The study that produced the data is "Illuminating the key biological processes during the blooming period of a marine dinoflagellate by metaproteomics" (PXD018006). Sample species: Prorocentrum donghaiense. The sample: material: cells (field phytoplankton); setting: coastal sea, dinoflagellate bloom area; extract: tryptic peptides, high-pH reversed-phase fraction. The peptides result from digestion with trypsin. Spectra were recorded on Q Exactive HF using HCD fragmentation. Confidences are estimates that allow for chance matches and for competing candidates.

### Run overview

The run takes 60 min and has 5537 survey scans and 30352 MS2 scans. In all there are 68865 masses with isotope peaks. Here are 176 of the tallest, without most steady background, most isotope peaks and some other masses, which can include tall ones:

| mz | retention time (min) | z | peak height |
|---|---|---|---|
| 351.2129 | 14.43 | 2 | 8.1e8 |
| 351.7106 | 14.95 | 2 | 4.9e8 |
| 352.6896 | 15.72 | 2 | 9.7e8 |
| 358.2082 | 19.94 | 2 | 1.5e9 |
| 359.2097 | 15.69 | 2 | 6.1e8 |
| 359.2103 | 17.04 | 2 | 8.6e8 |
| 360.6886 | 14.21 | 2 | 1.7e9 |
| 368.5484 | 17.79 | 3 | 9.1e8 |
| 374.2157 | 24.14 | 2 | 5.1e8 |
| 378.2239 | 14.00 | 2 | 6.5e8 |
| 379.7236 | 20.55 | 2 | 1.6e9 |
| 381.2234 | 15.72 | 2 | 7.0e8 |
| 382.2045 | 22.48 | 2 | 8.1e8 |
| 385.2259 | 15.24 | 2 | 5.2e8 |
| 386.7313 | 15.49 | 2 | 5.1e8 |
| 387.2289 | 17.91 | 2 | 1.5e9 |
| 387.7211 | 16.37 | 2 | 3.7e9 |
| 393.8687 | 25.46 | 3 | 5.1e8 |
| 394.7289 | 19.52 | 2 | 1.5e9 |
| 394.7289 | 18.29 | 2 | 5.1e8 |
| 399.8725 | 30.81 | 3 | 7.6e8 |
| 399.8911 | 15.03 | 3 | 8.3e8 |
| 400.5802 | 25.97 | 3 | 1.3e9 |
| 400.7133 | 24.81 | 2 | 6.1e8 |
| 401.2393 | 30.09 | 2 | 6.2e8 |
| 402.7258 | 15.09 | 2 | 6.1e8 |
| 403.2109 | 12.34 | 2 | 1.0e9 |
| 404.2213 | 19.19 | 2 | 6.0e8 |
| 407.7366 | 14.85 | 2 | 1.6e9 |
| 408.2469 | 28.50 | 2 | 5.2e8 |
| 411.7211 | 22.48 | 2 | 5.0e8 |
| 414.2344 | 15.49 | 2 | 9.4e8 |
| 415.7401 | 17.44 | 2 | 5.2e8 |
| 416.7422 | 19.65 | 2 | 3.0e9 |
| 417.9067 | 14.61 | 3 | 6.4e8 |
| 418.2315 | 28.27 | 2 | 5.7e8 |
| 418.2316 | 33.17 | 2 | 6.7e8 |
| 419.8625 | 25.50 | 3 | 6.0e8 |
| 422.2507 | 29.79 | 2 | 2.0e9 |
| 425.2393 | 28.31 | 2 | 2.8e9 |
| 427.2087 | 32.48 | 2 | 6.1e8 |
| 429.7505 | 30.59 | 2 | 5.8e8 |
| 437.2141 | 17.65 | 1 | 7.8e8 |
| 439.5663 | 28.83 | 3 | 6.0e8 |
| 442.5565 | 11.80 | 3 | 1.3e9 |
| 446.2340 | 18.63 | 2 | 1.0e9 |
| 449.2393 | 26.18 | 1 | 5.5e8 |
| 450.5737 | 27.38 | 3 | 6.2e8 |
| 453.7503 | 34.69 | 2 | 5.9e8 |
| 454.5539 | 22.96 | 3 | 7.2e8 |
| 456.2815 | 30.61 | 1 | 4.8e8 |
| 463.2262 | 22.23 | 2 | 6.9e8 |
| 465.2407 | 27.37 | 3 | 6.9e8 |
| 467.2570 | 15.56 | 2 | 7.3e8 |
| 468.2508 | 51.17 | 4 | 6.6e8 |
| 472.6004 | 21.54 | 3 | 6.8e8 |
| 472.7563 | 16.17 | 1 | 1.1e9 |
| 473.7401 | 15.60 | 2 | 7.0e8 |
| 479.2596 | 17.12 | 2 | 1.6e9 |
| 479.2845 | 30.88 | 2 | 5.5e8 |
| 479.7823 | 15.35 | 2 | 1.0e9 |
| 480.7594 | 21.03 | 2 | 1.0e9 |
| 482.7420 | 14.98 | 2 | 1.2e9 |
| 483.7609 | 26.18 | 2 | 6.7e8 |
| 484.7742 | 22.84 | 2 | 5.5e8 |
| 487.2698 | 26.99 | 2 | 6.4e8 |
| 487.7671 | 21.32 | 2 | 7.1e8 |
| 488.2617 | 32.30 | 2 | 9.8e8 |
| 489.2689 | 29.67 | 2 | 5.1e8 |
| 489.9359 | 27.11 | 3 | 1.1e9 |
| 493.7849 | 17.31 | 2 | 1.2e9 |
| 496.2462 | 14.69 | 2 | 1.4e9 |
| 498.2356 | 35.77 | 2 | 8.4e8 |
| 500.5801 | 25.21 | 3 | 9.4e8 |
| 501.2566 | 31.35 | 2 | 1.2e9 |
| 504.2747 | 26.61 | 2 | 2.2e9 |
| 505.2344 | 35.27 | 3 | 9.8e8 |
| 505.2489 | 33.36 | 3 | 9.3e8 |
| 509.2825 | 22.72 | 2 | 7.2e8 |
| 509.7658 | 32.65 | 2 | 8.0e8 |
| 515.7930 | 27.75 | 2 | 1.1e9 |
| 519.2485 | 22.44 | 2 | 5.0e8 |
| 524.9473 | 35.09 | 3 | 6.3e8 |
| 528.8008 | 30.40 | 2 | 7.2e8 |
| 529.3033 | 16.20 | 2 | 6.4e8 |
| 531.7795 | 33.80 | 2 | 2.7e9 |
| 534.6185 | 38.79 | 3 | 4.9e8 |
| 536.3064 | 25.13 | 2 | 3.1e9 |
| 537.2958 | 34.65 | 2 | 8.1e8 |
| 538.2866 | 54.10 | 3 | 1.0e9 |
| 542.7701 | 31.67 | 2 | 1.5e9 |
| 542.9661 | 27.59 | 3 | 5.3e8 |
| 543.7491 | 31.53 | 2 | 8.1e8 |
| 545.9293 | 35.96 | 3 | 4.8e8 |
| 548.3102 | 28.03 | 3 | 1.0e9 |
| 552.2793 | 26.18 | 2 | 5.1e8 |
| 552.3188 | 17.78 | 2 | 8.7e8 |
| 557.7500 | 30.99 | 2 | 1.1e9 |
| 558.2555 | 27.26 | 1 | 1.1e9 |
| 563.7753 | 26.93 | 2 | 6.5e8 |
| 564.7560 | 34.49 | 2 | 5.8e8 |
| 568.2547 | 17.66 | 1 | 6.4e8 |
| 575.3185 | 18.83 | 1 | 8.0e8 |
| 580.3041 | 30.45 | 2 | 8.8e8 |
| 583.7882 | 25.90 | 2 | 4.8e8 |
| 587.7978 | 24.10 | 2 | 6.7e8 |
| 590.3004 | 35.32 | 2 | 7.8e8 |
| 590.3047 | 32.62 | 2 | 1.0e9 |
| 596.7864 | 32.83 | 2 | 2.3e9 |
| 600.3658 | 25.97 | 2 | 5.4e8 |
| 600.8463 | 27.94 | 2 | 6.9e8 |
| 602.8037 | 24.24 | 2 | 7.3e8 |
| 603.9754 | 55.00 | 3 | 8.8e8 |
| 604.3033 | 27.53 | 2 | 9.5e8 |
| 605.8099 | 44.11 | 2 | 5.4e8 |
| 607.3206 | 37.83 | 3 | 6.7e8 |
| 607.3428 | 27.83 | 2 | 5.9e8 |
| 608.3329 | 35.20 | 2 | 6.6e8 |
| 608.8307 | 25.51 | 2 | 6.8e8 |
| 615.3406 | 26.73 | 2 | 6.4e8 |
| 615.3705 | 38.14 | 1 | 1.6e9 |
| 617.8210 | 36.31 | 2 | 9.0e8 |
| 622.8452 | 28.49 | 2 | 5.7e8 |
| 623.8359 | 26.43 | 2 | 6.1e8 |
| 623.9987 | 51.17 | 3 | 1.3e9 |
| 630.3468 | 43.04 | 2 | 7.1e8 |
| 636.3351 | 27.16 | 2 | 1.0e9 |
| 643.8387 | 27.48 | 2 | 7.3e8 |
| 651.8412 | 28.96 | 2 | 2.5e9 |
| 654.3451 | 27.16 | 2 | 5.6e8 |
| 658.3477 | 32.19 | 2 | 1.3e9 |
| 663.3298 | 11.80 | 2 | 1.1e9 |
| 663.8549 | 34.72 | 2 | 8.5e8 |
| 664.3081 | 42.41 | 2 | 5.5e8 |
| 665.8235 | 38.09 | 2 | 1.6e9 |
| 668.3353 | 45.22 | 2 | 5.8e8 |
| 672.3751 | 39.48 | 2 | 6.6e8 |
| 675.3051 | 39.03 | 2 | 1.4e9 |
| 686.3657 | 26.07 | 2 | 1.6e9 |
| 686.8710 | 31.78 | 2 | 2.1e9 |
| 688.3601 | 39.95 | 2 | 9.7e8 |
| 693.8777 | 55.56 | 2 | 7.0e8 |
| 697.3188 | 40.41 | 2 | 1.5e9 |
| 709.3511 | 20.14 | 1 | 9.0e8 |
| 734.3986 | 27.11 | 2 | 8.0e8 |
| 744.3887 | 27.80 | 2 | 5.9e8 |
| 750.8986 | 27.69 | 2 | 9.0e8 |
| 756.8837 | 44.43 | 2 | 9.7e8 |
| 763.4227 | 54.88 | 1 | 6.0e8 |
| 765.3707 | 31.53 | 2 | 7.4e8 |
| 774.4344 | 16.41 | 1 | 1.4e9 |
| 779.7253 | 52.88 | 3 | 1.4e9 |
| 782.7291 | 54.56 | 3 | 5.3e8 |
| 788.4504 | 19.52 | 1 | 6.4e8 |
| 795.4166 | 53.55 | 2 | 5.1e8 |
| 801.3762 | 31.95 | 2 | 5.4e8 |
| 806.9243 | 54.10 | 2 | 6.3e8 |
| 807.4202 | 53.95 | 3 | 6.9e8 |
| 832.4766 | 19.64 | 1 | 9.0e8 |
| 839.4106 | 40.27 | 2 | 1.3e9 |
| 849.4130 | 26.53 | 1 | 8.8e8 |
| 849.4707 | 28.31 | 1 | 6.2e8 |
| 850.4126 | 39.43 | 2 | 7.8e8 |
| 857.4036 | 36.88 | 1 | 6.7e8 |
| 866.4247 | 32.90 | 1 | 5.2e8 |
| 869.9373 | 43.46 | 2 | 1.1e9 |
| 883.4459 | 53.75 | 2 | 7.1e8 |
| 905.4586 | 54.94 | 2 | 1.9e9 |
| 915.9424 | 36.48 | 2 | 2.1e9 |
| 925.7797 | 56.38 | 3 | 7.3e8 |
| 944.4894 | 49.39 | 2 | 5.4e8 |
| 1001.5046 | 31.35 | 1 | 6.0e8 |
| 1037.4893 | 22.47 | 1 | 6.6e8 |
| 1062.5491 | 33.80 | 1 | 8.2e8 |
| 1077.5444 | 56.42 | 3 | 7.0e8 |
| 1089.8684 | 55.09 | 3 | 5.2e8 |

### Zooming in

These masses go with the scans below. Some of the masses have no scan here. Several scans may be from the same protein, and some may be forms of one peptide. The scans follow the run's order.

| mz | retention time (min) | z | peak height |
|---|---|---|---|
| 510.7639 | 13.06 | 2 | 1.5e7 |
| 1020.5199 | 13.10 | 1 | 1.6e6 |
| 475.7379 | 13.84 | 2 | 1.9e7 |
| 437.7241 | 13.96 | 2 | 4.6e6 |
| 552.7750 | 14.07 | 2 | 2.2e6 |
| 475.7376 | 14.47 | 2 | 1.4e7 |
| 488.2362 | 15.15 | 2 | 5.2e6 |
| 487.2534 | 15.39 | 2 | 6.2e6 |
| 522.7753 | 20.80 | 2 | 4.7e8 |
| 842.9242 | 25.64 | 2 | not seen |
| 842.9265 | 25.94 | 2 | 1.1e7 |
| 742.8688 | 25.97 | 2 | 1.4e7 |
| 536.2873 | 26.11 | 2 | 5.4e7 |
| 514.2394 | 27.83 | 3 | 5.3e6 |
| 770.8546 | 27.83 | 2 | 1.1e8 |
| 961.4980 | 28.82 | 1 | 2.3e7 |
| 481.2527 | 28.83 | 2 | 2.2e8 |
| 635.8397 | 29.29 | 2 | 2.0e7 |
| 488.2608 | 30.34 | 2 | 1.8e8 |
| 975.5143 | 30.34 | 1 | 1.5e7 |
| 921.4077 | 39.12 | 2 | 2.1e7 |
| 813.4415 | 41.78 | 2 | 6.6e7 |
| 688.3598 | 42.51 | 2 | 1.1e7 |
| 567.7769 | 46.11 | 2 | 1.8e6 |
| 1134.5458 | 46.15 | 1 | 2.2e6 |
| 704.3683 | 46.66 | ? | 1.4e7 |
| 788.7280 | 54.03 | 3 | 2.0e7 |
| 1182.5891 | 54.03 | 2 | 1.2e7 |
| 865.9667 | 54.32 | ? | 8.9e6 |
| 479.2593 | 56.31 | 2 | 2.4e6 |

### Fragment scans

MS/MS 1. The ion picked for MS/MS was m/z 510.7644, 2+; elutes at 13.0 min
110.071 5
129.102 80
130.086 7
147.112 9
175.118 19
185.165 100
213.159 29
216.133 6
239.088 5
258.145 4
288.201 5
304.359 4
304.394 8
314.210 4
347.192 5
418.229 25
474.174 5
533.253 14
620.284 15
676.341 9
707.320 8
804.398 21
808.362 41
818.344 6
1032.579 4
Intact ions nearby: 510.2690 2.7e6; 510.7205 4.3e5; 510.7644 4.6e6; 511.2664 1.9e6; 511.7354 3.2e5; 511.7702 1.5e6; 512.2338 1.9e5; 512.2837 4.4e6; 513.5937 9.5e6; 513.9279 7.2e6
Interpretation: VLTSSDAAEK 90%
Fragment ions: 129.102 [y1-H2O]; 130.086 [y1-NH3]; 147.112 [y1]; 185.165 [a2]; 213.159 [b2]; 258.145 [y2-H2O]; 314.210 [b3]; 347.192 [y3]; 418.229 [y4]; 533.253 [y5]; 620.284 [y6]; 707.320 [y7]; 808.362 [y8]

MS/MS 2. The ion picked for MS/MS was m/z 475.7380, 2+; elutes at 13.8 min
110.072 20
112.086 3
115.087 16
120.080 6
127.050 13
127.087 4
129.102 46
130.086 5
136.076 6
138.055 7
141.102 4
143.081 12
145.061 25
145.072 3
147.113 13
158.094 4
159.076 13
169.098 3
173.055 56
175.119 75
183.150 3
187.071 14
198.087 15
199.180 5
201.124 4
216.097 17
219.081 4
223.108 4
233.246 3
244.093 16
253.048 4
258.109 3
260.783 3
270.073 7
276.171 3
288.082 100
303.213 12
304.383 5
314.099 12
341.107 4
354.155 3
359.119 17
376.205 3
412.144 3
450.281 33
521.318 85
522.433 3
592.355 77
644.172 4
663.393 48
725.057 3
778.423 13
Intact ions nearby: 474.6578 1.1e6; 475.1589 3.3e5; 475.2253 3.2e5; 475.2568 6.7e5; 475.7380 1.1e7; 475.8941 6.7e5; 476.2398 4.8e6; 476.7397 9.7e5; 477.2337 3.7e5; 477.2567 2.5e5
Interpretation: DGDAAAFKR 99%
Fragment ions: 112.086 [imm. R-NH3]; 115.087 [int. AA-CO]; 120.080 [imm. F]; 143.081 [int. AA]; 145.061 [a2]; 158.094 [y1-NH3]; 159.076 [int. DA-CO]; 173.055 [b2]; 175.119 [y1]; 187.071 [int. DA]; 244.093 [int. GDA]; 258.109 [int. DAA]; 270.073 [b3-H2O]; 276.171 [int. FK]; 288.082 [b3]; 303.213 [y2]; 341.107 [b4-H2O]; 359.119 [b4]; 412.144 [b5-H2O]; 450.281 [y3]; 521.318 [y4]; 592.355 [y5]; 663.393 [y6]; 778.423 [y7]

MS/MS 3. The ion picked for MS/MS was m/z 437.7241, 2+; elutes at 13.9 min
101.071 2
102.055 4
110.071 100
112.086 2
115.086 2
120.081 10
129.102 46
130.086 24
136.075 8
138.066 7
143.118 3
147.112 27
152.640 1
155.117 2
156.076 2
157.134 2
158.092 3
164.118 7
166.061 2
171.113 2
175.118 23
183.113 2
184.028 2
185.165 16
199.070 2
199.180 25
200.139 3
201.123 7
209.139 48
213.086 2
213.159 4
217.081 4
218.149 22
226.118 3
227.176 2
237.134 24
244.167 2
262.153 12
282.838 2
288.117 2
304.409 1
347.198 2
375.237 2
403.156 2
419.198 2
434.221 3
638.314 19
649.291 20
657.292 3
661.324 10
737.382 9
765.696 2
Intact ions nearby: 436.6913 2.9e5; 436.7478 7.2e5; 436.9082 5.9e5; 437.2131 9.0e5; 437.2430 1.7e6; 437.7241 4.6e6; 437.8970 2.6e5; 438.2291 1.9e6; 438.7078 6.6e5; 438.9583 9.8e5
Interpretation: HVGFSEAK 99%
Fragment ions: 102.055 [imm. E]; 110.071 [imm. H]; 120.081 [imm. F]; 129.102 [y1-H2O]; 130.086 [y1-NH3]; 147.112 [y1]; 199.070 [int. SE-H2O]; 200.139 [y2-H2O]; 201.123 [y2-NH3]; 209.139 [a2]; 217.081 [int. SE]; 218.149 [y2]; 237.134 [b2]; 288.117 [int. SEA]; 347.198 [y3]; 434.221 [y4]; 638.314 [y6]; 657.292 [b6]; 737.382 [y7]

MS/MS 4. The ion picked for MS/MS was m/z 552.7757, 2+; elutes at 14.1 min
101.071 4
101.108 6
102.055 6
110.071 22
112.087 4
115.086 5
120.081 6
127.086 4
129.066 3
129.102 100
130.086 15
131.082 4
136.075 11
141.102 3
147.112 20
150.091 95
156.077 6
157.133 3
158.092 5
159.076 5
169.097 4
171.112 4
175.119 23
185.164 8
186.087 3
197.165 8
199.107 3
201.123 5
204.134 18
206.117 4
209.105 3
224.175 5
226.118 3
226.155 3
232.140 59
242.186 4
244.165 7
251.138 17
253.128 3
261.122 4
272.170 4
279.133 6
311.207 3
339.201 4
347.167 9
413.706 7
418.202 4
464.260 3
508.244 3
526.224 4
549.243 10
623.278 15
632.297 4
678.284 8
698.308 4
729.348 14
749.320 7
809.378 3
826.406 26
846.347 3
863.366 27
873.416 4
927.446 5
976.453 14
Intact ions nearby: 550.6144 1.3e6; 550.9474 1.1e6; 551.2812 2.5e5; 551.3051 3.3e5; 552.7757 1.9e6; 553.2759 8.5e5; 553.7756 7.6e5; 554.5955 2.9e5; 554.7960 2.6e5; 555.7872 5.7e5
Interpretation: KLNAEMAN(deam)GR 99%
Fragment ions: 101.108 [a1]; 102.055 [imm. E]; 112.087 [imm. R-NH3]; 158.092 [y1-NH3]; 175.119 [y1]; 224.175 [b2-H2O]; 232.140 [y2]; 242.186 [b2]; 339.201 [b3-NH3]; 347.167 [y3]; 418.202 [y4]; 549.243 [y5]; 678.284 [y6]; 749.320 [y7]; 846.347 [y8-NH3]; 863.366 [y8]; 873.416 [b8]; 976.453 [y9]

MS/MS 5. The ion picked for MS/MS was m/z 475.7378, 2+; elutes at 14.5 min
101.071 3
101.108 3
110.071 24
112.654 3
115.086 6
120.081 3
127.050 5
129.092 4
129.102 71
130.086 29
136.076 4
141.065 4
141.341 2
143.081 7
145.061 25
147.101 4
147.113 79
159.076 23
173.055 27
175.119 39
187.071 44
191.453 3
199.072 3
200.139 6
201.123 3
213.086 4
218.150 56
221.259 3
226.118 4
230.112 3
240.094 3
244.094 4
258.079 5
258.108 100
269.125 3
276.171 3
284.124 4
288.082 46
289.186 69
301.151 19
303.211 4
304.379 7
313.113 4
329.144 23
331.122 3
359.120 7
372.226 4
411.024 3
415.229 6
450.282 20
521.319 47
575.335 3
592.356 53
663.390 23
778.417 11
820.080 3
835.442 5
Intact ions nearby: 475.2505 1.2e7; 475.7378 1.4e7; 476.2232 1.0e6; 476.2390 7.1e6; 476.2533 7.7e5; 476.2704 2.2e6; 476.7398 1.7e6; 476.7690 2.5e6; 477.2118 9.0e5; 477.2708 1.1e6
Same precursor as scan 2. The peaks in common include that scan's b4, y1, y2, y3, y4, y5, y6 and y7.
Interpretation: DGDAAAFKR 99%
Fragment ions: 101.108 [imm. K]; 120.081 [imm. F]; 145.061 [a2]; 173.055 [b2]; 175.119 [y1]; 244.094 [int. GDA]; 258.108 [int. DAA]; 288.082 [b3]; 303.211 [y2]; 329.144 [int. DAAA]; 331.122 [a4]; 359.120 [b4]; 450.282 [y3]; 521.319 [y4]; 575.335 [y5-NH3]; 592.356 [y5]; 663.390 [y6]; 778.417 [y7]; 835.442 [y8]

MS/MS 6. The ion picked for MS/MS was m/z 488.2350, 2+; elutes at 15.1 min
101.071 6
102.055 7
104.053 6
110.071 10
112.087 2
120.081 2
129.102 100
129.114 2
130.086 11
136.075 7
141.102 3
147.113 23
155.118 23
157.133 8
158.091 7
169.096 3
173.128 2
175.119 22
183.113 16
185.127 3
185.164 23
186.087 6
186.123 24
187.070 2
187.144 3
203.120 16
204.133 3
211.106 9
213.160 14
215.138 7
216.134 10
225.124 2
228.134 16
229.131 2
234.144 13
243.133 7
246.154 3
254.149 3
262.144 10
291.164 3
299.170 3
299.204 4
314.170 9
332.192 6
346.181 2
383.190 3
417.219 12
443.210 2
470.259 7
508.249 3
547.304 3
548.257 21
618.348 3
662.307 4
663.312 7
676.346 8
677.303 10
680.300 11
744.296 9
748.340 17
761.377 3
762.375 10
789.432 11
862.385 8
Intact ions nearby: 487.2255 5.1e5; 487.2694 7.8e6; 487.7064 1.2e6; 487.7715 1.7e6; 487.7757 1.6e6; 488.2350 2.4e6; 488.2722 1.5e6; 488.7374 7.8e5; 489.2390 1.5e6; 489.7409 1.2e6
Interpretation: LNAEMANGR 99%
Fragment ions: 102.055 [imm. E]; 104.053 [imm. M]; 112.087 [imm. R-NH3]; 129.114 [imm. R]; 158.091 [y1-NH3]; 175.119 [y1]; 211.106 [b2-NH3]; 228.134 [b2]; 299.170 [b3]; 346.181 [y3]; 417.219 [y4]; 548.257 [y5]; 677.303 [y6]; 748.340 [y7]; 862.385 [y8]

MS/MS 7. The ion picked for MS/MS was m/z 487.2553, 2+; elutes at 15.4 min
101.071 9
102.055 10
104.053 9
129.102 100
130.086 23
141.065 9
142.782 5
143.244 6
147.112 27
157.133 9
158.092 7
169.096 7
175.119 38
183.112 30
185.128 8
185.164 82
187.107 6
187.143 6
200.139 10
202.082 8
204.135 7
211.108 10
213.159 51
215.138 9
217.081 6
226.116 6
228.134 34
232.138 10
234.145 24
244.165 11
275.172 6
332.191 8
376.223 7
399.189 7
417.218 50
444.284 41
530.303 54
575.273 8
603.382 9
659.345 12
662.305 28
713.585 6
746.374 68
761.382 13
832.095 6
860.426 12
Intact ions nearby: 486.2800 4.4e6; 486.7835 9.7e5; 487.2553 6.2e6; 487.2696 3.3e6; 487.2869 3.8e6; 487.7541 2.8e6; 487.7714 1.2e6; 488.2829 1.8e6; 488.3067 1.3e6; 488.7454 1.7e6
Interpretation: LNSEIANGR 50%; or LNSELANGR 50%
Fragment ions for the first candidate: 102.055 [imm. E]; 158.092 [y1-NH3]; 175.119 [y1]; 200.139 [a2]; 211.108 [b2-NH3]; 228.134 [b2]; 232.138 [y2]; 417.218 [y4]; 530.303 [y5]; 659.345 [y6]; 746.374 [y7]; 860.426 [y8]

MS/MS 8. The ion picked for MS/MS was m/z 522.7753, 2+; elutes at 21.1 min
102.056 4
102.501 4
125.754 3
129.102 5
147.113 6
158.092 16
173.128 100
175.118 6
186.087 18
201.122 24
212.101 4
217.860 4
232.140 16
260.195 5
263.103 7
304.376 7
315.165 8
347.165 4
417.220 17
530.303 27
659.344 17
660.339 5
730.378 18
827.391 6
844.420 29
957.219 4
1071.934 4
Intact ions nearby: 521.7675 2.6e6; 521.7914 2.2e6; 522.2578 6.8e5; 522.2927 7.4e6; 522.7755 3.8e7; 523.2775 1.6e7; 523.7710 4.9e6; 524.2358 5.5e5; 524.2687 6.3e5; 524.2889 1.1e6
Interpretation: SLNAEIANGR 70%; or SLNAELANGR 30%
Fragment ions for the first candidate: 102.056 [imm. E]; 158.092 [y1-NH3]; 173.128 [a2]; 175.118 [y1]; 186.087 [int. NA]; 201.122 [b2]; 232.140 [y2]; 315.165 [b3]; 417.220 [y4]; 530.303 [y5]; 659.344 [y6]; 730.378 [y7]; 827.391 [y8-NH3]; 844.420 [y8]

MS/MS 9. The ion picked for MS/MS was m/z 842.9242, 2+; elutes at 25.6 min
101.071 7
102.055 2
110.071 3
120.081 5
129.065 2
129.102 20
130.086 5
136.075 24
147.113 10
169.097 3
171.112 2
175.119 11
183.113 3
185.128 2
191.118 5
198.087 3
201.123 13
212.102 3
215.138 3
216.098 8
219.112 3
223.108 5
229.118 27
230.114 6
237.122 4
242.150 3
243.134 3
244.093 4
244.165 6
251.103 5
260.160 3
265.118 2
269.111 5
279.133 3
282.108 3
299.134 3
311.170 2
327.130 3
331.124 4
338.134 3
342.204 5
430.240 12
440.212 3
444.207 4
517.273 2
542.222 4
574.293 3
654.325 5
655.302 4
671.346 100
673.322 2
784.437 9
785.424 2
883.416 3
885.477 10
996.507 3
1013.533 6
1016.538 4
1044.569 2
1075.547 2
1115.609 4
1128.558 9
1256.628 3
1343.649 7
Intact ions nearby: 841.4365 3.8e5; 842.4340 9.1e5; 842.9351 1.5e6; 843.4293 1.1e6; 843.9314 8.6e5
Interpretation: VEISQDQTIPGSPASR 99%
Fragment ions: 101.071 [imm. Q]; 102.055 [imm. E]; 169.097 [int. PA]; 175.119 [y1]; 198.087 [int. SQ-H2O]; 201.123 [a2]; 212.102 [int. QT-H2O]; 215.138 [int. TI]; 216.098 [int. SQ]; 229.118 [b2]; 230.114 [int. QT]; 243.134 [int. EI]; 244.093 [int. QD]; 331.124 [int. SQD]; 342.204 [b3]; 430.240 [y4]; 444.207 [int. ISQD]; 517.273 [y5]; 574.293 [y6]; 654.325 [y7-NH3]; 671.346 [y7]; 784.437 [y8]; 883.416 [b8-H2O]; 885.477 [y9]; 996.507 [b9-H2O]; 1013.533 [y10]; 1128.558 [y11]; 1256.628 [y12]; 1343.649 [y13]

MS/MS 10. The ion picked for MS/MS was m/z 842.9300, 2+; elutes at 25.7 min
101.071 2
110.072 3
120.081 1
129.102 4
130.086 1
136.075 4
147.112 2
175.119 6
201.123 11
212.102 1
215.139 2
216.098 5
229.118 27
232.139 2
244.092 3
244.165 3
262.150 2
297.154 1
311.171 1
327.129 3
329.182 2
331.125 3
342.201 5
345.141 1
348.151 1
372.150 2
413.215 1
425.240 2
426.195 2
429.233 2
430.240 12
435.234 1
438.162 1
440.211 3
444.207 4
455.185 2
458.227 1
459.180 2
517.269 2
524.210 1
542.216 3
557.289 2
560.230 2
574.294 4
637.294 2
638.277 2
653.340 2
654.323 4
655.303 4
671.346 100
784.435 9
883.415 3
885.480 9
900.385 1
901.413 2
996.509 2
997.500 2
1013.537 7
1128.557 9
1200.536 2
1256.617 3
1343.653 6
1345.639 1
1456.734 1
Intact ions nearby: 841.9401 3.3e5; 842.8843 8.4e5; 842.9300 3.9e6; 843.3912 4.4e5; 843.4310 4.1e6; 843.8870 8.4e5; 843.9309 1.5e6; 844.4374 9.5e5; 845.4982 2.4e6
Same precursor as scan 9 and at about the same time. The peaks in common include that scan's y6, y7, y8, y9, y10, y11, y12 and y13.
Interpretation: VEISQDQTIPGSPASR 99%
Fragment ions: 101.071 [imm. Q]; 175.119 [y1]; 201.123 [a2]; 215.139 [int. TI]; 216.098 [int. SQ]; 229.118 [b2]; 244.092 [int. QD]; 262.150 [y2]; 311.171 [int. ISQ-H2O]; 327.129 [int. DQT-H2O]; 329.182 [int. ISQ]; 331.125 [int. SQD]; 342.201 [b3]; 345.141 [int. DQT]; 372.150 [int. QDQ]; 413.215 [y4-NH3]; 429.233 [b4]; 430.240 [y4]; 444.207 [int. ISQD]; 458.227 [int. EISQ]; 459.180 [int. SQDQ]; 517.269 [y5]; 557.289 [b5]; 574.294 [y6]; 653.340 [y7-H2O]; 654.323 [y7-NH3]; 671.346 [y7]; 784.435 [y8]; 883.415 [b8-H2O]; 885.480 [y9]; 901.413 [b8]; 996.509 [b9-H2O]; 1013.537 [y10]; 1128.557 [y11]; 1256.617 [y12]; 1343.653 [y13]; 1456.734 [y14]

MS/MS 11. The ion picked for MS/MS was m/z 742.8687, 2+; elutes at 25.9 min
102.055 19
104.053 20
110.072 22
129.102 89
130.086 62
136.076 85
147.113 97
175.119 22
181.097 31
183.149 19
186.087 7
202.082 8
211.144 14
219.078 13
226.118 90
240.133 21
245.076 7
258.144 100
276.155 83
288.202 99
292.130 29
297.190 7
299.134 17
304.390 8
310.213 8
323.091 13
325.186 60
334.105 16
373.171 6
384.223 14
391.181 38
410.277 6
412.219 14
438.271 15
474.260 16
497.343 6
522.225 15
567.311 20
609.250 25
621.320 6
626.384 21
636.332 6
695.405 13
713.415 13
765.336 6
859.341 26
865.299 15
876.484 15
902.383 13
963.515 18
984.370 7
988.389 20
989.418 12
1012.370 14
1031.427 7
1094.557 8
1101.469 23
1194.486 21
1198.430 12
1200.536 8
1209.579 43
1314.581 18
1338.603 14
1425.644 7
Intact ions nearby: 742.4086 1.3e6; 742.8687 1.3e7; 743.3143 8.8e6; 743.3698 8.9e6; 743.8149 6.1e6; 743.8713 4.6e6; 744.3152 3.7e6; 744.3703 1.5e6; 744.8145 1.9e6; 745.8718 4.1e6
Interpretation: ALIEYKASSMDEK 60%
Fragment ions: 102.055 [imm. E]; 104.053 [imm. M]; 129.102 [y1-H2O]; 130.086 [y1-NH3]; 136.076 [imm. Y]; 147.113 [y1]; 258.144 [y2-H2O]; 276.155 [y2]; 334.105 [int. SMD]; 373.171 [y3-H2O]; 391.181 [y3]; 522.225 [y4]; 609.250 [y5]; 876.484 [b8]; 963.515 [b9]; 1094.557 [b10]; 1209.579 [b11]; 1338.603 [b12]

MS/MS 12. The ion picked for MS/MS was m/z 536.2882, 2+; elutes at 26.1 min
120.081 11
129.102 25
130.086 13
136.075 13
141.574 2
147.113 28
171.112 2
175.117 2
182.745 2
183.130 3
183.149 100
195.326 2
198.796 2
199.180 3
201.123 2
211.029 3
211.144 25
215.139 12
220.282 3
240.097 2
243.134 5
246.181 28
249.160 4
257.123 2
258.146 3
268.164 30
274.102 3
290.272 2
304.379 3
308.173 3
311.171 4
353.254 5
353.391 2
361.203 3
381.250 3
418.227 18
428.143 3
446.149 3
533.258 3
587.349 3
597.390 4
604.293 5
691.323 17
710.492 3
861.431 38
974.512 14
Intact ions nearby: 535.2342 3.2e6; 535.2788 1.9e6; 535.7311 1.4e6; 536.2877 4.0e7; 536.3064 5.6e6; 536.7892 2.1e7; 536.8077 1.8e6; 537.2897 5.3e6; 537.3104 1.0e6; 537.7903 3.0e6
Interpretation: PLGLSADGDVK 99%
Fragment ions: 129.102 [y1-H2O]; 130.086 [y1-NH3]; 147.113 [y1]; 171.112 [int. LG]; 183.149 [a2]; 201.123 [int. LS]; 211.144 [b2]; 246.181 [y2]; 258.146 [int. GLS]; 268.164 [b3]; 274.102 [int. SAD]; 353.254 [a4]; 361.203 [y3]; 381.250 [b4]; 418.227 [y4]; 533.258 [y5]; 604.293 [y6]; 691.323 [y7]; 861.431 [y9]; 974.512 [y10]

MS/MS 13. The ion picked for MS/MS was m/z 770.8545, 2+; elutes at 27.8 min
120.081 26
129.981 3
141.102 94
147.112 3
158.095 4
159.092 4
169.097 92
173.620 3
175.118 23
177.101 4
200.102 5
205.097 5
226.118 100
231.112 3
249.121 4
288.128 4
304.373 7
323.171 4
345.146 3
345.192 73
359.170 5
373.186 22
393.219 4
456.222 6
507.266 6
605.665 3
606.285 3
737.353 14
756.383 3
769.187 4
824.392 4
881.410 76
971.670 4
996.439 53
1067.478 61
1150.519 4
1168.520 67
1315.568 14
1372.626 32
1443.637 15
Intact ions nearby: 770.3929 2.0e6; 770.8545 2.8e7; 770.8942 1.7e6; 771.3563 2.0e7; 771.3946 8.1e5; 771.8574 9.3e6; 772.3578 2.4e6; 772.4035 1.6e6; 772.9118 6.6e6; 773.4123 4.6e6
Interpretation: PAGFTADGSTENFAR 99%
Fragment ions: 120.081 [imm. F]; 141.102 [a2]; 158.095 [y1-NH3]; 169.097 [b2]; 175.118 [y1]; 177.101 [int. GF-CO]; 205.097 [int. GF]; 226.118 [b3]; 231.112 [int. FT-H2O]; 249.121 [int. FT]; 345.192 [a4]; 373.186 [b4]; 393.219 [y3]; 456.222 [b5-H2O]; 507.266 [y4]; 737.353 [y6]; 824.392 [y7]; 881.410 [y8]; 996.439 [y9]; 1067.478 [y10]; 1150.519 [y11-H2O]; 1168.520 [y11]; 1315.568 [y12]; 1372.626 [y13]; 1443.637 [y14]

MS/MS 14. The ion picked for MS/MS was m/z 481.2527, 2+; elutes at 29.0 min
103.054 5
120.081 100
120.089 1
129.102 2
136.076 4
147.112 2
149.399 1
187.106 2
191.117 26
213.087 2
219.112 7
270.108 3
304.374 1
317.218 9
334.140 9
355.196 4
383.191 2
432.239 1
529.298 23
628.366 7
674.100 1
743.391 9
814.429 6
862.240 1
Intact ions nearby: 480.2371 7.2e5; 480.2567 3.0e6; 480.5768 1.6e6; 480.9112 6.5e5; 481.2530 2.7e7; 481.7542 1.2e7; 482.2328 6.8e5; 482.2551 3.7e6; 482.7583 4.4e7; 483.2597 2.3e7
Interpretation: FADVPN(deam)GLK 99%
Fragment ions: 120.081 [imm. F]; 129.102 [y1-H2O]; 147.112 [y1]; 191.117 [a2]; 213.087 [int. PN(deam)]; 219.112 [b2]; 270.108 [int. PN(deam)G]; 317.218 [y3]; 334.140 [b3]; 383.191 [int. ADVP]; 529.298 [y5]; 628.366 [y6]; 743.391 [y7]; 814.429 [y8]

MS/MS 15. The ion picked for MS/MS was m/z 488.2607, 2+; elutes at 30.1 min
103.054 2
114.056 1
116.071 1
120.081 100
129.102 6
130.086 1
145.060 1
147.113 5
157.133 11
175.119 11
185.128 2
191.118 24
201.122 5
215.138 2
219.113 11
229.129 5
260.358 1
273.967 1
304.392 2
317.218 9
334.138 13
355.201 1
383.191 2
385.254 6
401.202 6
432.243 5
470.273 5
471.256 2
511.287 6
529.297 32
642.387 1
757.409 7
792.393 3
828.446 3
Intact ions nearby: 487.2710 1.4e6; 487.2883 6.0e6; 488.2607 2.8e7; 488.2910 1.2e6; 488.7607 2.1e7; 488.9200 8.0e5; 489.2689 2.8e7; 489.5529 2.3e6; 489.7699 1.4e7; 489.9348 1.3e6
Interpretation: FADIPN(deam)GLK 99%
Fragment ions: 120.081 [imm. F]; 129.102 [y1-H2O]; 130.086 [y1-NH3]; 147.113 [y1]; 191.118 [a2]; 219.113 [b2]; 317.218 [y3]; 334.138 [b3]; 383.191 [int. IPN(deam)G]; 432.243 [y4]; 529.297 [y5]; 642.387 [y6]; 757.409 [y7]; 828.446 [y8]

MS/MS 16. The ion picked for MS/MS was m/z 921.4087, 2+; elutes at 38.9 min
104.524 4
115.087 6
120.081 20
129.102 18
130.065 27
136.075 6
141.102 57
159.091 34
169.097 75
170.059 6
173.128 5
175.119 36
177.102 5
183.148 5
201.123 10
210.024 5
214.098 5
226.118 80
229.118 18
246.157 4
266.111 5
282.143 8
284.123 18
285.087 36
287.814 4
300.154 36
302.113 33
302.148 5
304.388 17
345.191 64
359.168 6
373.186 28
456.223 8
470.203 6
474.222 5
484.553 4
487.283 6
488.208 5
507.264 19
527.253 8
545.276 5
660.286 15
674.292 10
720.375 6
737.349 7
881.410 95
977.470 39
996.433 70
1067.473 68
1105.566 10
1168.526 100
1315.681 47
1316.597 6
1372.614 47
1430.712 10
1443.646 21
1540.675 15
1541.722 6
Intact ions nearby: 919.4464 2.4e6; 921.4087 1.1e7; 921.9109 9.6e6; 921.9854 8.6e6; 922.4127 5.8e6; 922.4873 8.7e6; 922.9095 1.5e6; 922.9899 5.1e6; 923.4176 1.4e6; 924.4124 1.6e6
Relative to scan 13, the neutral mass is about 301.11 Da heavier. The peaks in common include scan 13's y4, y6, y8, y9, y10, y11, y13 and y14. Moved by the same mass: that scan's b2 to 470.203 (b4 here), b4 to 674.292 (b6 here).
Interpretation: WDPAGFTADGSTENFAR 99%
Fragment ions: 120.081 [imm. F]; 141.102 [int. PA-CO]; 159.091 [imm. W]; 169.097 [int. PA]; 175.119 [y1]; 226.118 [int. PAG]; 246.157 [y2]; 284.123 [int. DPA]; 302.113 [b2]; 373.186 [int. PAGF]; 470.203 [b4]; 507.264 [y4]; 674.292 [b6]; 737.349 [y6]; 881.410 [y8]; 996.433 [y9]; 1067.473 [y10]; 1168.526 [y11]; 1372.614 [y13]; 1443.646 [y14]

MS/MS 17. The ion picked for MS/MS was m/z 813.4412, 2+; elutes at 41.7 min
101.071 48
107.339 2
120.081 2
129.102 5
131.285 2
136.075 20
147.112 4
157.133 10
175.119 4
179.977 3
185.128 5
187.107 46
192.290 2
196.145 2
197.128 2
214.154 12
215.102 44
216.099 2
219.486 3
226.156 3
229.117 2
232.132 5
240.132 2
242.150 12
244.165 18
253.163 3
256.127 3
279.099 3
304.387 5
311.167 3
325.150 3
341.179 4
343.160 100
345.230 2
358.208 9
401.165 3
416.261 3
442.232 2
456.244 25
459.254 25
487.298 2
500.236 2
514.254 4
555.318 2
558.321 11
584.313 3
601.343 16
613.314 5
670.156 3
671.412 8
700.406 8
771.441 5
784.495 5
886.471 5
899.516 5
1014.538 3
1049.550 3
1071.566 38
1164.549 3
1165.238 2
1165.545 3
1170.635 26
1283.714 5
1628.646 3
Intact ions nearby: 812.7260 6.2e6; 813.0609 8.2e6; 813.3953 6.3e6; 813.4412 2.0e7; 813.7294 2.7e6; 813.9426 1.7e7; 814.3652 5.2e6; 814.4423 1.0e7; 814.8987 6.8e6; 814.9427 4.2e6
Interpretation: none found

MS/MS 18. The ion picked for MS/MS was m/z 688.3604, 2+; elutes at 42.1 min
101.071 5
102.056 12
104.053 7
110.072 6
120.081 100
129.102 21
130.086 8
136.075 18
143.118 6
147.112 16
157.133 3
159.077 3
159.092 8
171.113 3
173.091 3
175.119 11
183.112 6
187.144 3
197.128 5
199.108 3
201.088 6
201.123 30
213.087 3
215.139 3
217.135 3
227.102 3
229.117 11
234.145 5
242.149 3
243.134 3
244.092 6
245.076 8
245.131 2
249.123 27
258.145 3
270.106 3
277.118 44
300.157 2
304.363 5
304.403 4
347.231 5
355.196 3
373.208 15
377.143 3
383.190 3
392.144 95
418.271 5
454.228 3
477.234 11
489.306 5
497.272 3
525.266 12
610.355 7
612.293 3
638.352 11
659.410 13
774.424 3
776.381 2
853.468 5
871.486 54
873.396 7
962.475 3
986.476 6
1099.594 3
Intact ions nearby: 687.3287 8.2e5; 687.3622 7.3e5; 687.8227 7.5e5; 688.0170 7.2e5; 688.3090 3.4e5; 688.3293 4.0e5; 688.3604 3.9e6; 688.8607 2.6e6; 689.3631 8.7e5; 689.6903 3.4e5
Interpretation: FEDIPN(deam)GLAALSK 50%; or FEDIPN(deam)GLAAISK 50%
Fragment ions for the first candidate: 102.056 [imm. E]; 120.081 [imm. F]; 129.102 [y1-H2O]; 130.086 [y1-NH3]; 143.118 [int. GL-CO]; 147.112 [y1]; 171.113 [int. GL]; 183.112 [int. LS-H2O]; 201.123 [int. LS]; 213.087 [int. PN(deam)]; 229.117 [int. DI]; 234.145 [y2]; 242.149 [int. GLA]; 245.076 [int. ED]; 249.123 [a2]; 270.106 [int. PN(deam)G]; 277.118 [b2]; 347.231 [y3]; 383.190 [int. IPN(deam)G]; 392.144 [b3]; 418.271 [y4]; 454.228 [int. PN(deam)GLA]; 489.306 [y5]; 525.266 [int. PN(deam)GLAA]; 659.410 [y7]; 774.424 [y8]; 853.468 [y9-H2O]; 871.486 [y9]; 1099.594 [y11]

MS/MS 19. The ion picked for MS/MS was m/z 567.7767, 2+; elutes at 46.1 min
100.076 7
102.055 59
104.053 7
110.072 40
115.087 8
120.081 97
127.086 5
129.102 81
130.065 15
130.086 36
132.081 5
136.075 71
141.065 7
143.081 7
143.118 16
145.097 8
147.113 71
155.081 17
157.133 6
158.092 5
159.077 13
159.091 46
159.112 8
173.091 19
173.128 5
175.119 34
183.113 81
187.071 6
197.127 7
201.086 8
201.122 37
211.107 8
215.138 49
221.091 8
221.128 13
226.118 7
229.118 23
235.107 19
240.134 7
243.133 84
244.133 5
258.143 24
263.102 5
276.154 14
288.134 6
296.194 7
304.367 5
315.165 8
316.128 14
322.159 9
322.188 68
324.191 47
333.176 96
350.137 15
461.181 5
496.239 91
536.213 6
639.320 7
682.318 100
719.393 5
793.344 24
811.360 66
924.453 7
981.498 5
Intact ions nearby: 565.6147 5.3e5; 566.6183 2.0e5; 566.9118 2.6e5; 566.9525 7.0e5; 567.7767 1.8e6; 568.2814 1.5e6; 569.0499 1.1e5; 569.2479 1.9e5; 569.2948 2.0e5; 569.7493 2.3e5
Interpretation: (pyro)-QVLEWYGEK 99%
Fragment ions: 102.055 [imm. E]; 129.102 [y1-H2O]; 130.086 [y1-NH3]; 136.075 [imm. Y]; 147.113 [y1]; 159.077 [int. GE-CO]; 159.091 [imm. W]; 183.113 [a2]; 187.071 [int. GE]; 211.107 [b2]; 215.138 [int. LE-CO]; 221.091 [int. YG]; 243.133 [int. LE]; 258.143 [y2-H2O]; 276.154 [y2]; 288.134 [int. EW-CO]; 296.194 [a3]; 315.165 [y3-H2O]; 316.128 [int. EW]; 324.191 [b3]; 333.176 [y3]; 350.137 [int. YGE]; 496.239 [y4]; 536.213 [int. EWYG]; 682.318 [y5]; 793.344 [y6-H2O]; 811.360 [y6]; 924.453 [y7]

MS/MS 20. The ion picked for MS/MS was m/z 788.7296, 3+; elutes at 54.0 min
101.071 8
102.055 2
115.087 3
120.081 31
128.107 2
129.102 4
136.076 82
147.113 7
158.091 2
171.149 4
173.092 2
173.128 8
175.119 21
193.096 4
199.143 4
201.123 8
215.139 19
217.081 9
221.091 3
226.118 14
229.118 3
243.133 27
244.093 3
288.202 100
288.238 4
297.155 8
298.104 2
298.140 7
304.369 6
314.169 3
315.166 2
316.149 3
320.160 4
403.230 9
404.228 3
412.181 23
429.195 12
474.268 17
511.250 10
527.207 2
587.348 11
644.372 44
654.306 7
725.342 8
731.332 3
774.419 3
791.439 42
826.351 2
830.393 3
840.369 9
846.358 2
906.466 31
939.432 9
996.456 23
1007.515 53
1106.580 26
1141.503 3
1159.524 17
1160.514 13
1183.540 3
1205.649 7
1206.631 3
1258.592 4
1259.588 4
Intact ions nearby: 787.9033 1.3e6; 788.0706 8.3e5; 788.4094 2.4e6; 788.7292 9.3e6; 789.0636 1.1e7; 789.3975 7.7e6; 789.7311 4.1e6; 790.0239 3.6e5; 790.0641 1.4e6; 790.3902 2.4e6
Interpretation: LEADPQADVGYVVTDFGIADLR 99%
Fragment ions: 101.071 [imm. Q]; 102.055 [imm. E]; 120.081 [imm. F]; 136.076 [imm. Y]; 158.091 [y1-NH3]; 171.149 [int. VV-CO]; 173.128 [int. VT-CO]; 175.119 [y1]; 193.096 [int. GY-CO]; 199.143 [int. VV]; 201.123 [int. VT]; 215.139 [a2]; 217.081 [int. TD]; 221.091 [int. GY]; 226.118 [int. PQ]; 229.118 [int. DL]; 243.133 [b2]; 288.202 [y2]; 297.155 [int. PQA]; 298.140 [int. VTD-H2O]; 314.169 [b3]; 316.149 [int. VTD]; 320.160 [int. VGY]; 403.230 [y3]; 412.181 [int. ADPQ]; 429.195 [b4]; 474.268 [y4]; 511.250 [int. PQADV]; 587.348 [y5]; 644.372 [y6]; 654.306 [b6]; 725.342 [b7]; 774.419 [y7-NH3]; 791.439 [y7]; 840.369 [b8]; 906.466 [y8]; 939.432 [b9]; 996.456 [b10]; 1007.515 [y9]; 1106.580 [y10]; 1141.503 [b11-H2O]; 1159.524 [b11]; 1205.649 [y11]; 1258.592 [b12]; 1259.588 [b12+i]

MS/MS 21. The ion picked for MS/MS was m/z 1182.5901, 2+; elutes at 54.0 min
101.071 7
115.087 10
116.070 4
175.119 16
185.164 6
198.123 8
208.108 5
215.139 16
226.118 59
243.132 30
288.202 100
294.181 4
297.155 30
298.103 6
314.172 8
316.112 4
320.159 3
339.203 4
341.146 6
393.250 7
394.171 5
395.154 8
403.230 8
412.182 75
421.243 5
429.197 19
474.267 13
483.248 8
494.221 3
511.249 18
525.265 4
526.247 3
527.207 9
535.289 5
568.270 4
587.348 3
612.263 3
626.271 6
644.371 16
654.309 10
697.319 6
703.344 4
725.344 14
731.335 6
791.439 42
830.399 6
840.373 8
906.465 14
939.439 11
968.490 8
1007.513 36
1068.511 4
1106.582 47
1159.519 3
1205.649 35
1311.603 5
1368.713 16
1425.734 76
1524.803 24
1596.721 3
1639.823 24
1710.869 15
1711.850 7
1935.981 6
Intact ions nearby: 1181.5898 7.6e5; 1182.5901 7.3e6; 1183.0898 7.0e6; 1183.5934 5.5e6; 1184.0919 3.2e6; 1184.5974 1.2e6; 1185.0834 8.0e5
Same neutral mass as scan 20, in a different charge state and at about the same time. The peaks in common include scan 20's y4, y5, y6, y7, y8, y9, y10 and y11.
Interpretation: LEADPQADVGYVVTDFGIADLR 99%
Fragment ions: 101.071 [imm. Q]; 175.119 [y1]; 198.123 [int. PQ-CO]; 215.139 [a2]; 226.118 [int. PQ]; 243.132 [b2]; 288.202 [y2]; 297.155 [int. PQA]; 298.103 [int. EAD-H2O]; 314.172 [b3]; 316.112 [int. EAD]; 320.159 [int. VGY]; 341.146 [int. DPQ]; 403.230 [y3]; 412.182 [int. ADPQ]; 429.197 [b4]; 474.267 [y4]; 511.249 [int. PQADV]; 526.247 [b5]; 568.270 [int. PQADVG]; 587.348 [y5]; 644.371 [y6]; 654.309 [b6]; 725.344 [b7]; 791.439 [y7]; 840.373 [b8]; 906.465 [y8]; 939.439 [b9]; 968.490 [y18^2]; 1007.513 [y9]; 1106.582 [y10]; 1159.519 [b11]; 1205.649 [y11]; 1368.713 [y12]; 1425.734 [y13]; 1524.803 [y14]; 1639.823 [y15]; 1710.869 [y16]; 1935.981 [y18]

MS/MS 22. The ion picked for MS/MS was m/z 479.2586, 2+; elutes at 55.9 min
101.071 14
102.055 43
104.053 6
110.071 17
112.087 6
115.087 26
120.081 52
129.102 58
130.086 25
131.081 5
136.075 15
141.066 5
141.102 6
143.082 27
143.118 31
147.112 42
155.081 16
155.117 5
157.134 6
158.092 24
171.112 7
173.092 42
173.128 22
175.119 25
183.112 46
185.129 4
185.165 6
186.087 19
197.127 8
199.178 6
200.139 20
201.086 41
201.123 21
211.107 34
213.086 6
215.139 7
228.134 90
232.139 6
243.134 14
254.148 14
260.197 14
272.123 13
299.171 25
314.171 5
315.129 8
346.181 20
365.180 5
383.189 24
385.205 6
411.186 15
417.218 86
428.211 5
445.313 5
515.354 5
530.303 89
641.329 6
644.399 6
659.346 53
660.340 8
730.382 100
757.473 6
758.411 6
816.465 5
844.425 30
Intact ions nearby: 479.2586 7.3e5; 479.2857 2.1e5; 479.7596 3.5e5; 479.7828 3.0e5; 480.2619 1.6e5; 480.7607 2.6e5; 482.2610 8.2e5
Interpretation: LNAELANGR 50%; or LNAEIANGR 50%
Fragment ions for the first candidate: 102.055 [imm. E]; 112.087 [imm. R-NH3]; 157.134 [int. LA-CO]; 158.092 [y1-NH3]; 173.092 [int. AE-CO]; 175.119 [y1]; 185.129 [int. LA]; 186.087 [int. NA]; 200.139 [a2]; 201.086 [int. AE]; 211.107 [b2-NH3]; 215.139 [int. EL-CO]; 228.134 [b2]; 232.139 [y2]; 243.134 [int. EL]; 299.171 [b3]; 314.171 [int. AEL]; 315.129 [int. NAE]; 346.181 [y3]; 385.205 [int. AELA]; 411.186 [b4-NH3]; 417.218 [y4]; 428.211 [b4]; 530.303 [y5]; 641.329 [y6-H2O]; 659.346 [y6]; 730.382 [y7]; 844.425 [y8]

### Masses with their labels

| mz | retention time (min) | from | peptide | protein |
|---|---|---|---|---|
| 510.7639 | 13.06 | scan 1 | VLTSSDAAEK | - |
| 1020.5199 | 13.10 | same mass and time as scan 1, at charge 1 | VLTSSDAAEK | - |
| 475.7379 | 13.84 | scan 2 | DGDAAAFKR | Uncharacterized protein (A0ABN9X2D2) |
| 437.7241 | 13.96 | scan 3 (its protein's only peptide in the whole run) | HVGFSEAK | S1 motif domain-containing protein (A0ABN9UDR0) (rests on one peptide) |
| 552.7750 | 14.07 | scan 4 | KLNAEMAN(deam)GR | a variant or close relative of Uncharacterized protein (A0ABN9X2D2) |
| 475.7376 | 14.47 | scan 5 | DGDAAAFKR | Uncharacterized protein (A0ABN9X2D2) |
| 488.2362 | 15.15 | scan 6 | LNAEMANGR | a variant or close relative of Uncharacterized protein (A0ABN9X2D2) |
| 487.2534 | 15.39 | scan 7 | LNSEIANGR (I or L uncertain) | a variant or close relative of Uncharacterized protein (A0ABN9X2D2) |
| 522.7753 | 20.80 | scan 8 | SLNAEIANGR (I or L uncertain) | a variant or close relative of Uncharacterized protein (A0ABN9X2D2) |
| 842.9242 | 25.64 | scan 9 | VEISQDQTIPGSPASR | a variant or close relative of Uncharacterized protein (A0ABN9X2D2) |
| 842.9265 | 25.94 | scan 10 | VEISQDQTIPGSPASR | a variant or close relative of Uncharacterized protein (A0ABN9X2D2) |
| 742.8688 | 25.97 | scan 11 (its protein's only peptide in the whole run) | ALIEYKASSMDEK (uncertain) | Uncharacterized protein (A0ABN9WDM3), if the peptide is right (rests on one peptide) |
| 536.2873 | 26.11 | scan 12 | PLGLSADGDVK | Uncharacterized protein (A0ABN9X2D2) |
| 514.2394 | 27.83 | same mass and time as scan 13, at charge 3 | PAGFTADGSTENFAR | Uncharacterized protein (A0ABN9X2D2) |
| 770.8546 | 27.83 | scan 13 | PAGFTADGSTENFAR | Uncharacterized protein (A0ABN9X2D2) |
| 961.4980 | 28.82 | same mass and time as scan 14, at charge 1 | FADVPN(deam)GLK | a variant or close relative of Uncharacterized protein (A0ABN9X2D2) |
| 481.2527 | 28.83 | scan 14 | FADVPN(deam)GLK | a variant or close relative of Uncharacterized protein (A0ABN9X2D2) |
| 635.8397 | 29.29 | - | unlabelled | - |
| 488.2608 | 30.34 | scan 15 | FADIPN(deam)GLK | a variant or close relative of Uncharacterized protein (A0ABN9X2D2) |
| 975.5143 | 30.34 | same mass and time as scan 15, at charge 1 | FADIPN(deam)GLK | a variant or close relative of Uncharacterized protein (A0ABN9X2D2) |
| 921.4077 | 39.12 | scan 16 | WDPAGFTADGSTENFAR | Uncharacterized protein (A0ABN9X2D2) |
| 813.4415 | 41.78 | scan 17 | unlabelled | - |
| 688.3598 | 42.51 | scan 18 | FEDIPN(deam)GLAALSK (I or L uncertain) | Uncharacterized protein (A0ABN9X2D2) |
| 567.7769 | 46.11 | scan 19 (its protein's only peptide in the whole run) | (pyro)-QVLEWYGEK | monodehydroascorbate reductase (NADH) (A0ABN9TPG0) (rests on one peptide) |
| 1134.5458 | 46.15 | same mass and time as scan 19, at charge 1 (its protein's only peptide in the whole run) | (pyro)-QVLEWYGEK | monodehydroascorbate reductase (NADH) (A0ABN9TPG0) (rests on one peptide) |
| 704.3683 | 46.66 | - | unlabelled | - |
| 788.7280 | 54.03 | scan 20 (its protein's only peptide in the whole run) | LEADPQADVGYVVTDFGIADLR | a variant or close relative of Uncharacterized protein (A0ABN9RYD5) (rests on one peptide) |
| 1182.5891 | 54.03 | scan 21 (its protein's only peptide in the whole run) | LEADPQADVGYVVTDFGIADLR | a variant or close relative of Uncharacterized protein (A0ABN9RYD5) (rests on one peptide) |
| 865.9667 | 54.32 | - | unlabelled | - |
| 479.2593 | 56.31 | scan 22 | LNAELANGR (I or L uncertain) | Uncharacterized protein (A0ABN9X2D2) |

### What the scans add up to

- Scans 2, 4, 5, 6, 7, 8, 9, 10, 12, 13, 14, 15, 16, 18 and 22: 13 peptides of Uncharacterized protein (PCOR1329_LOCUS72770, A0ABN9X2D2, Prorocentrum cordatum) or of its close relatives.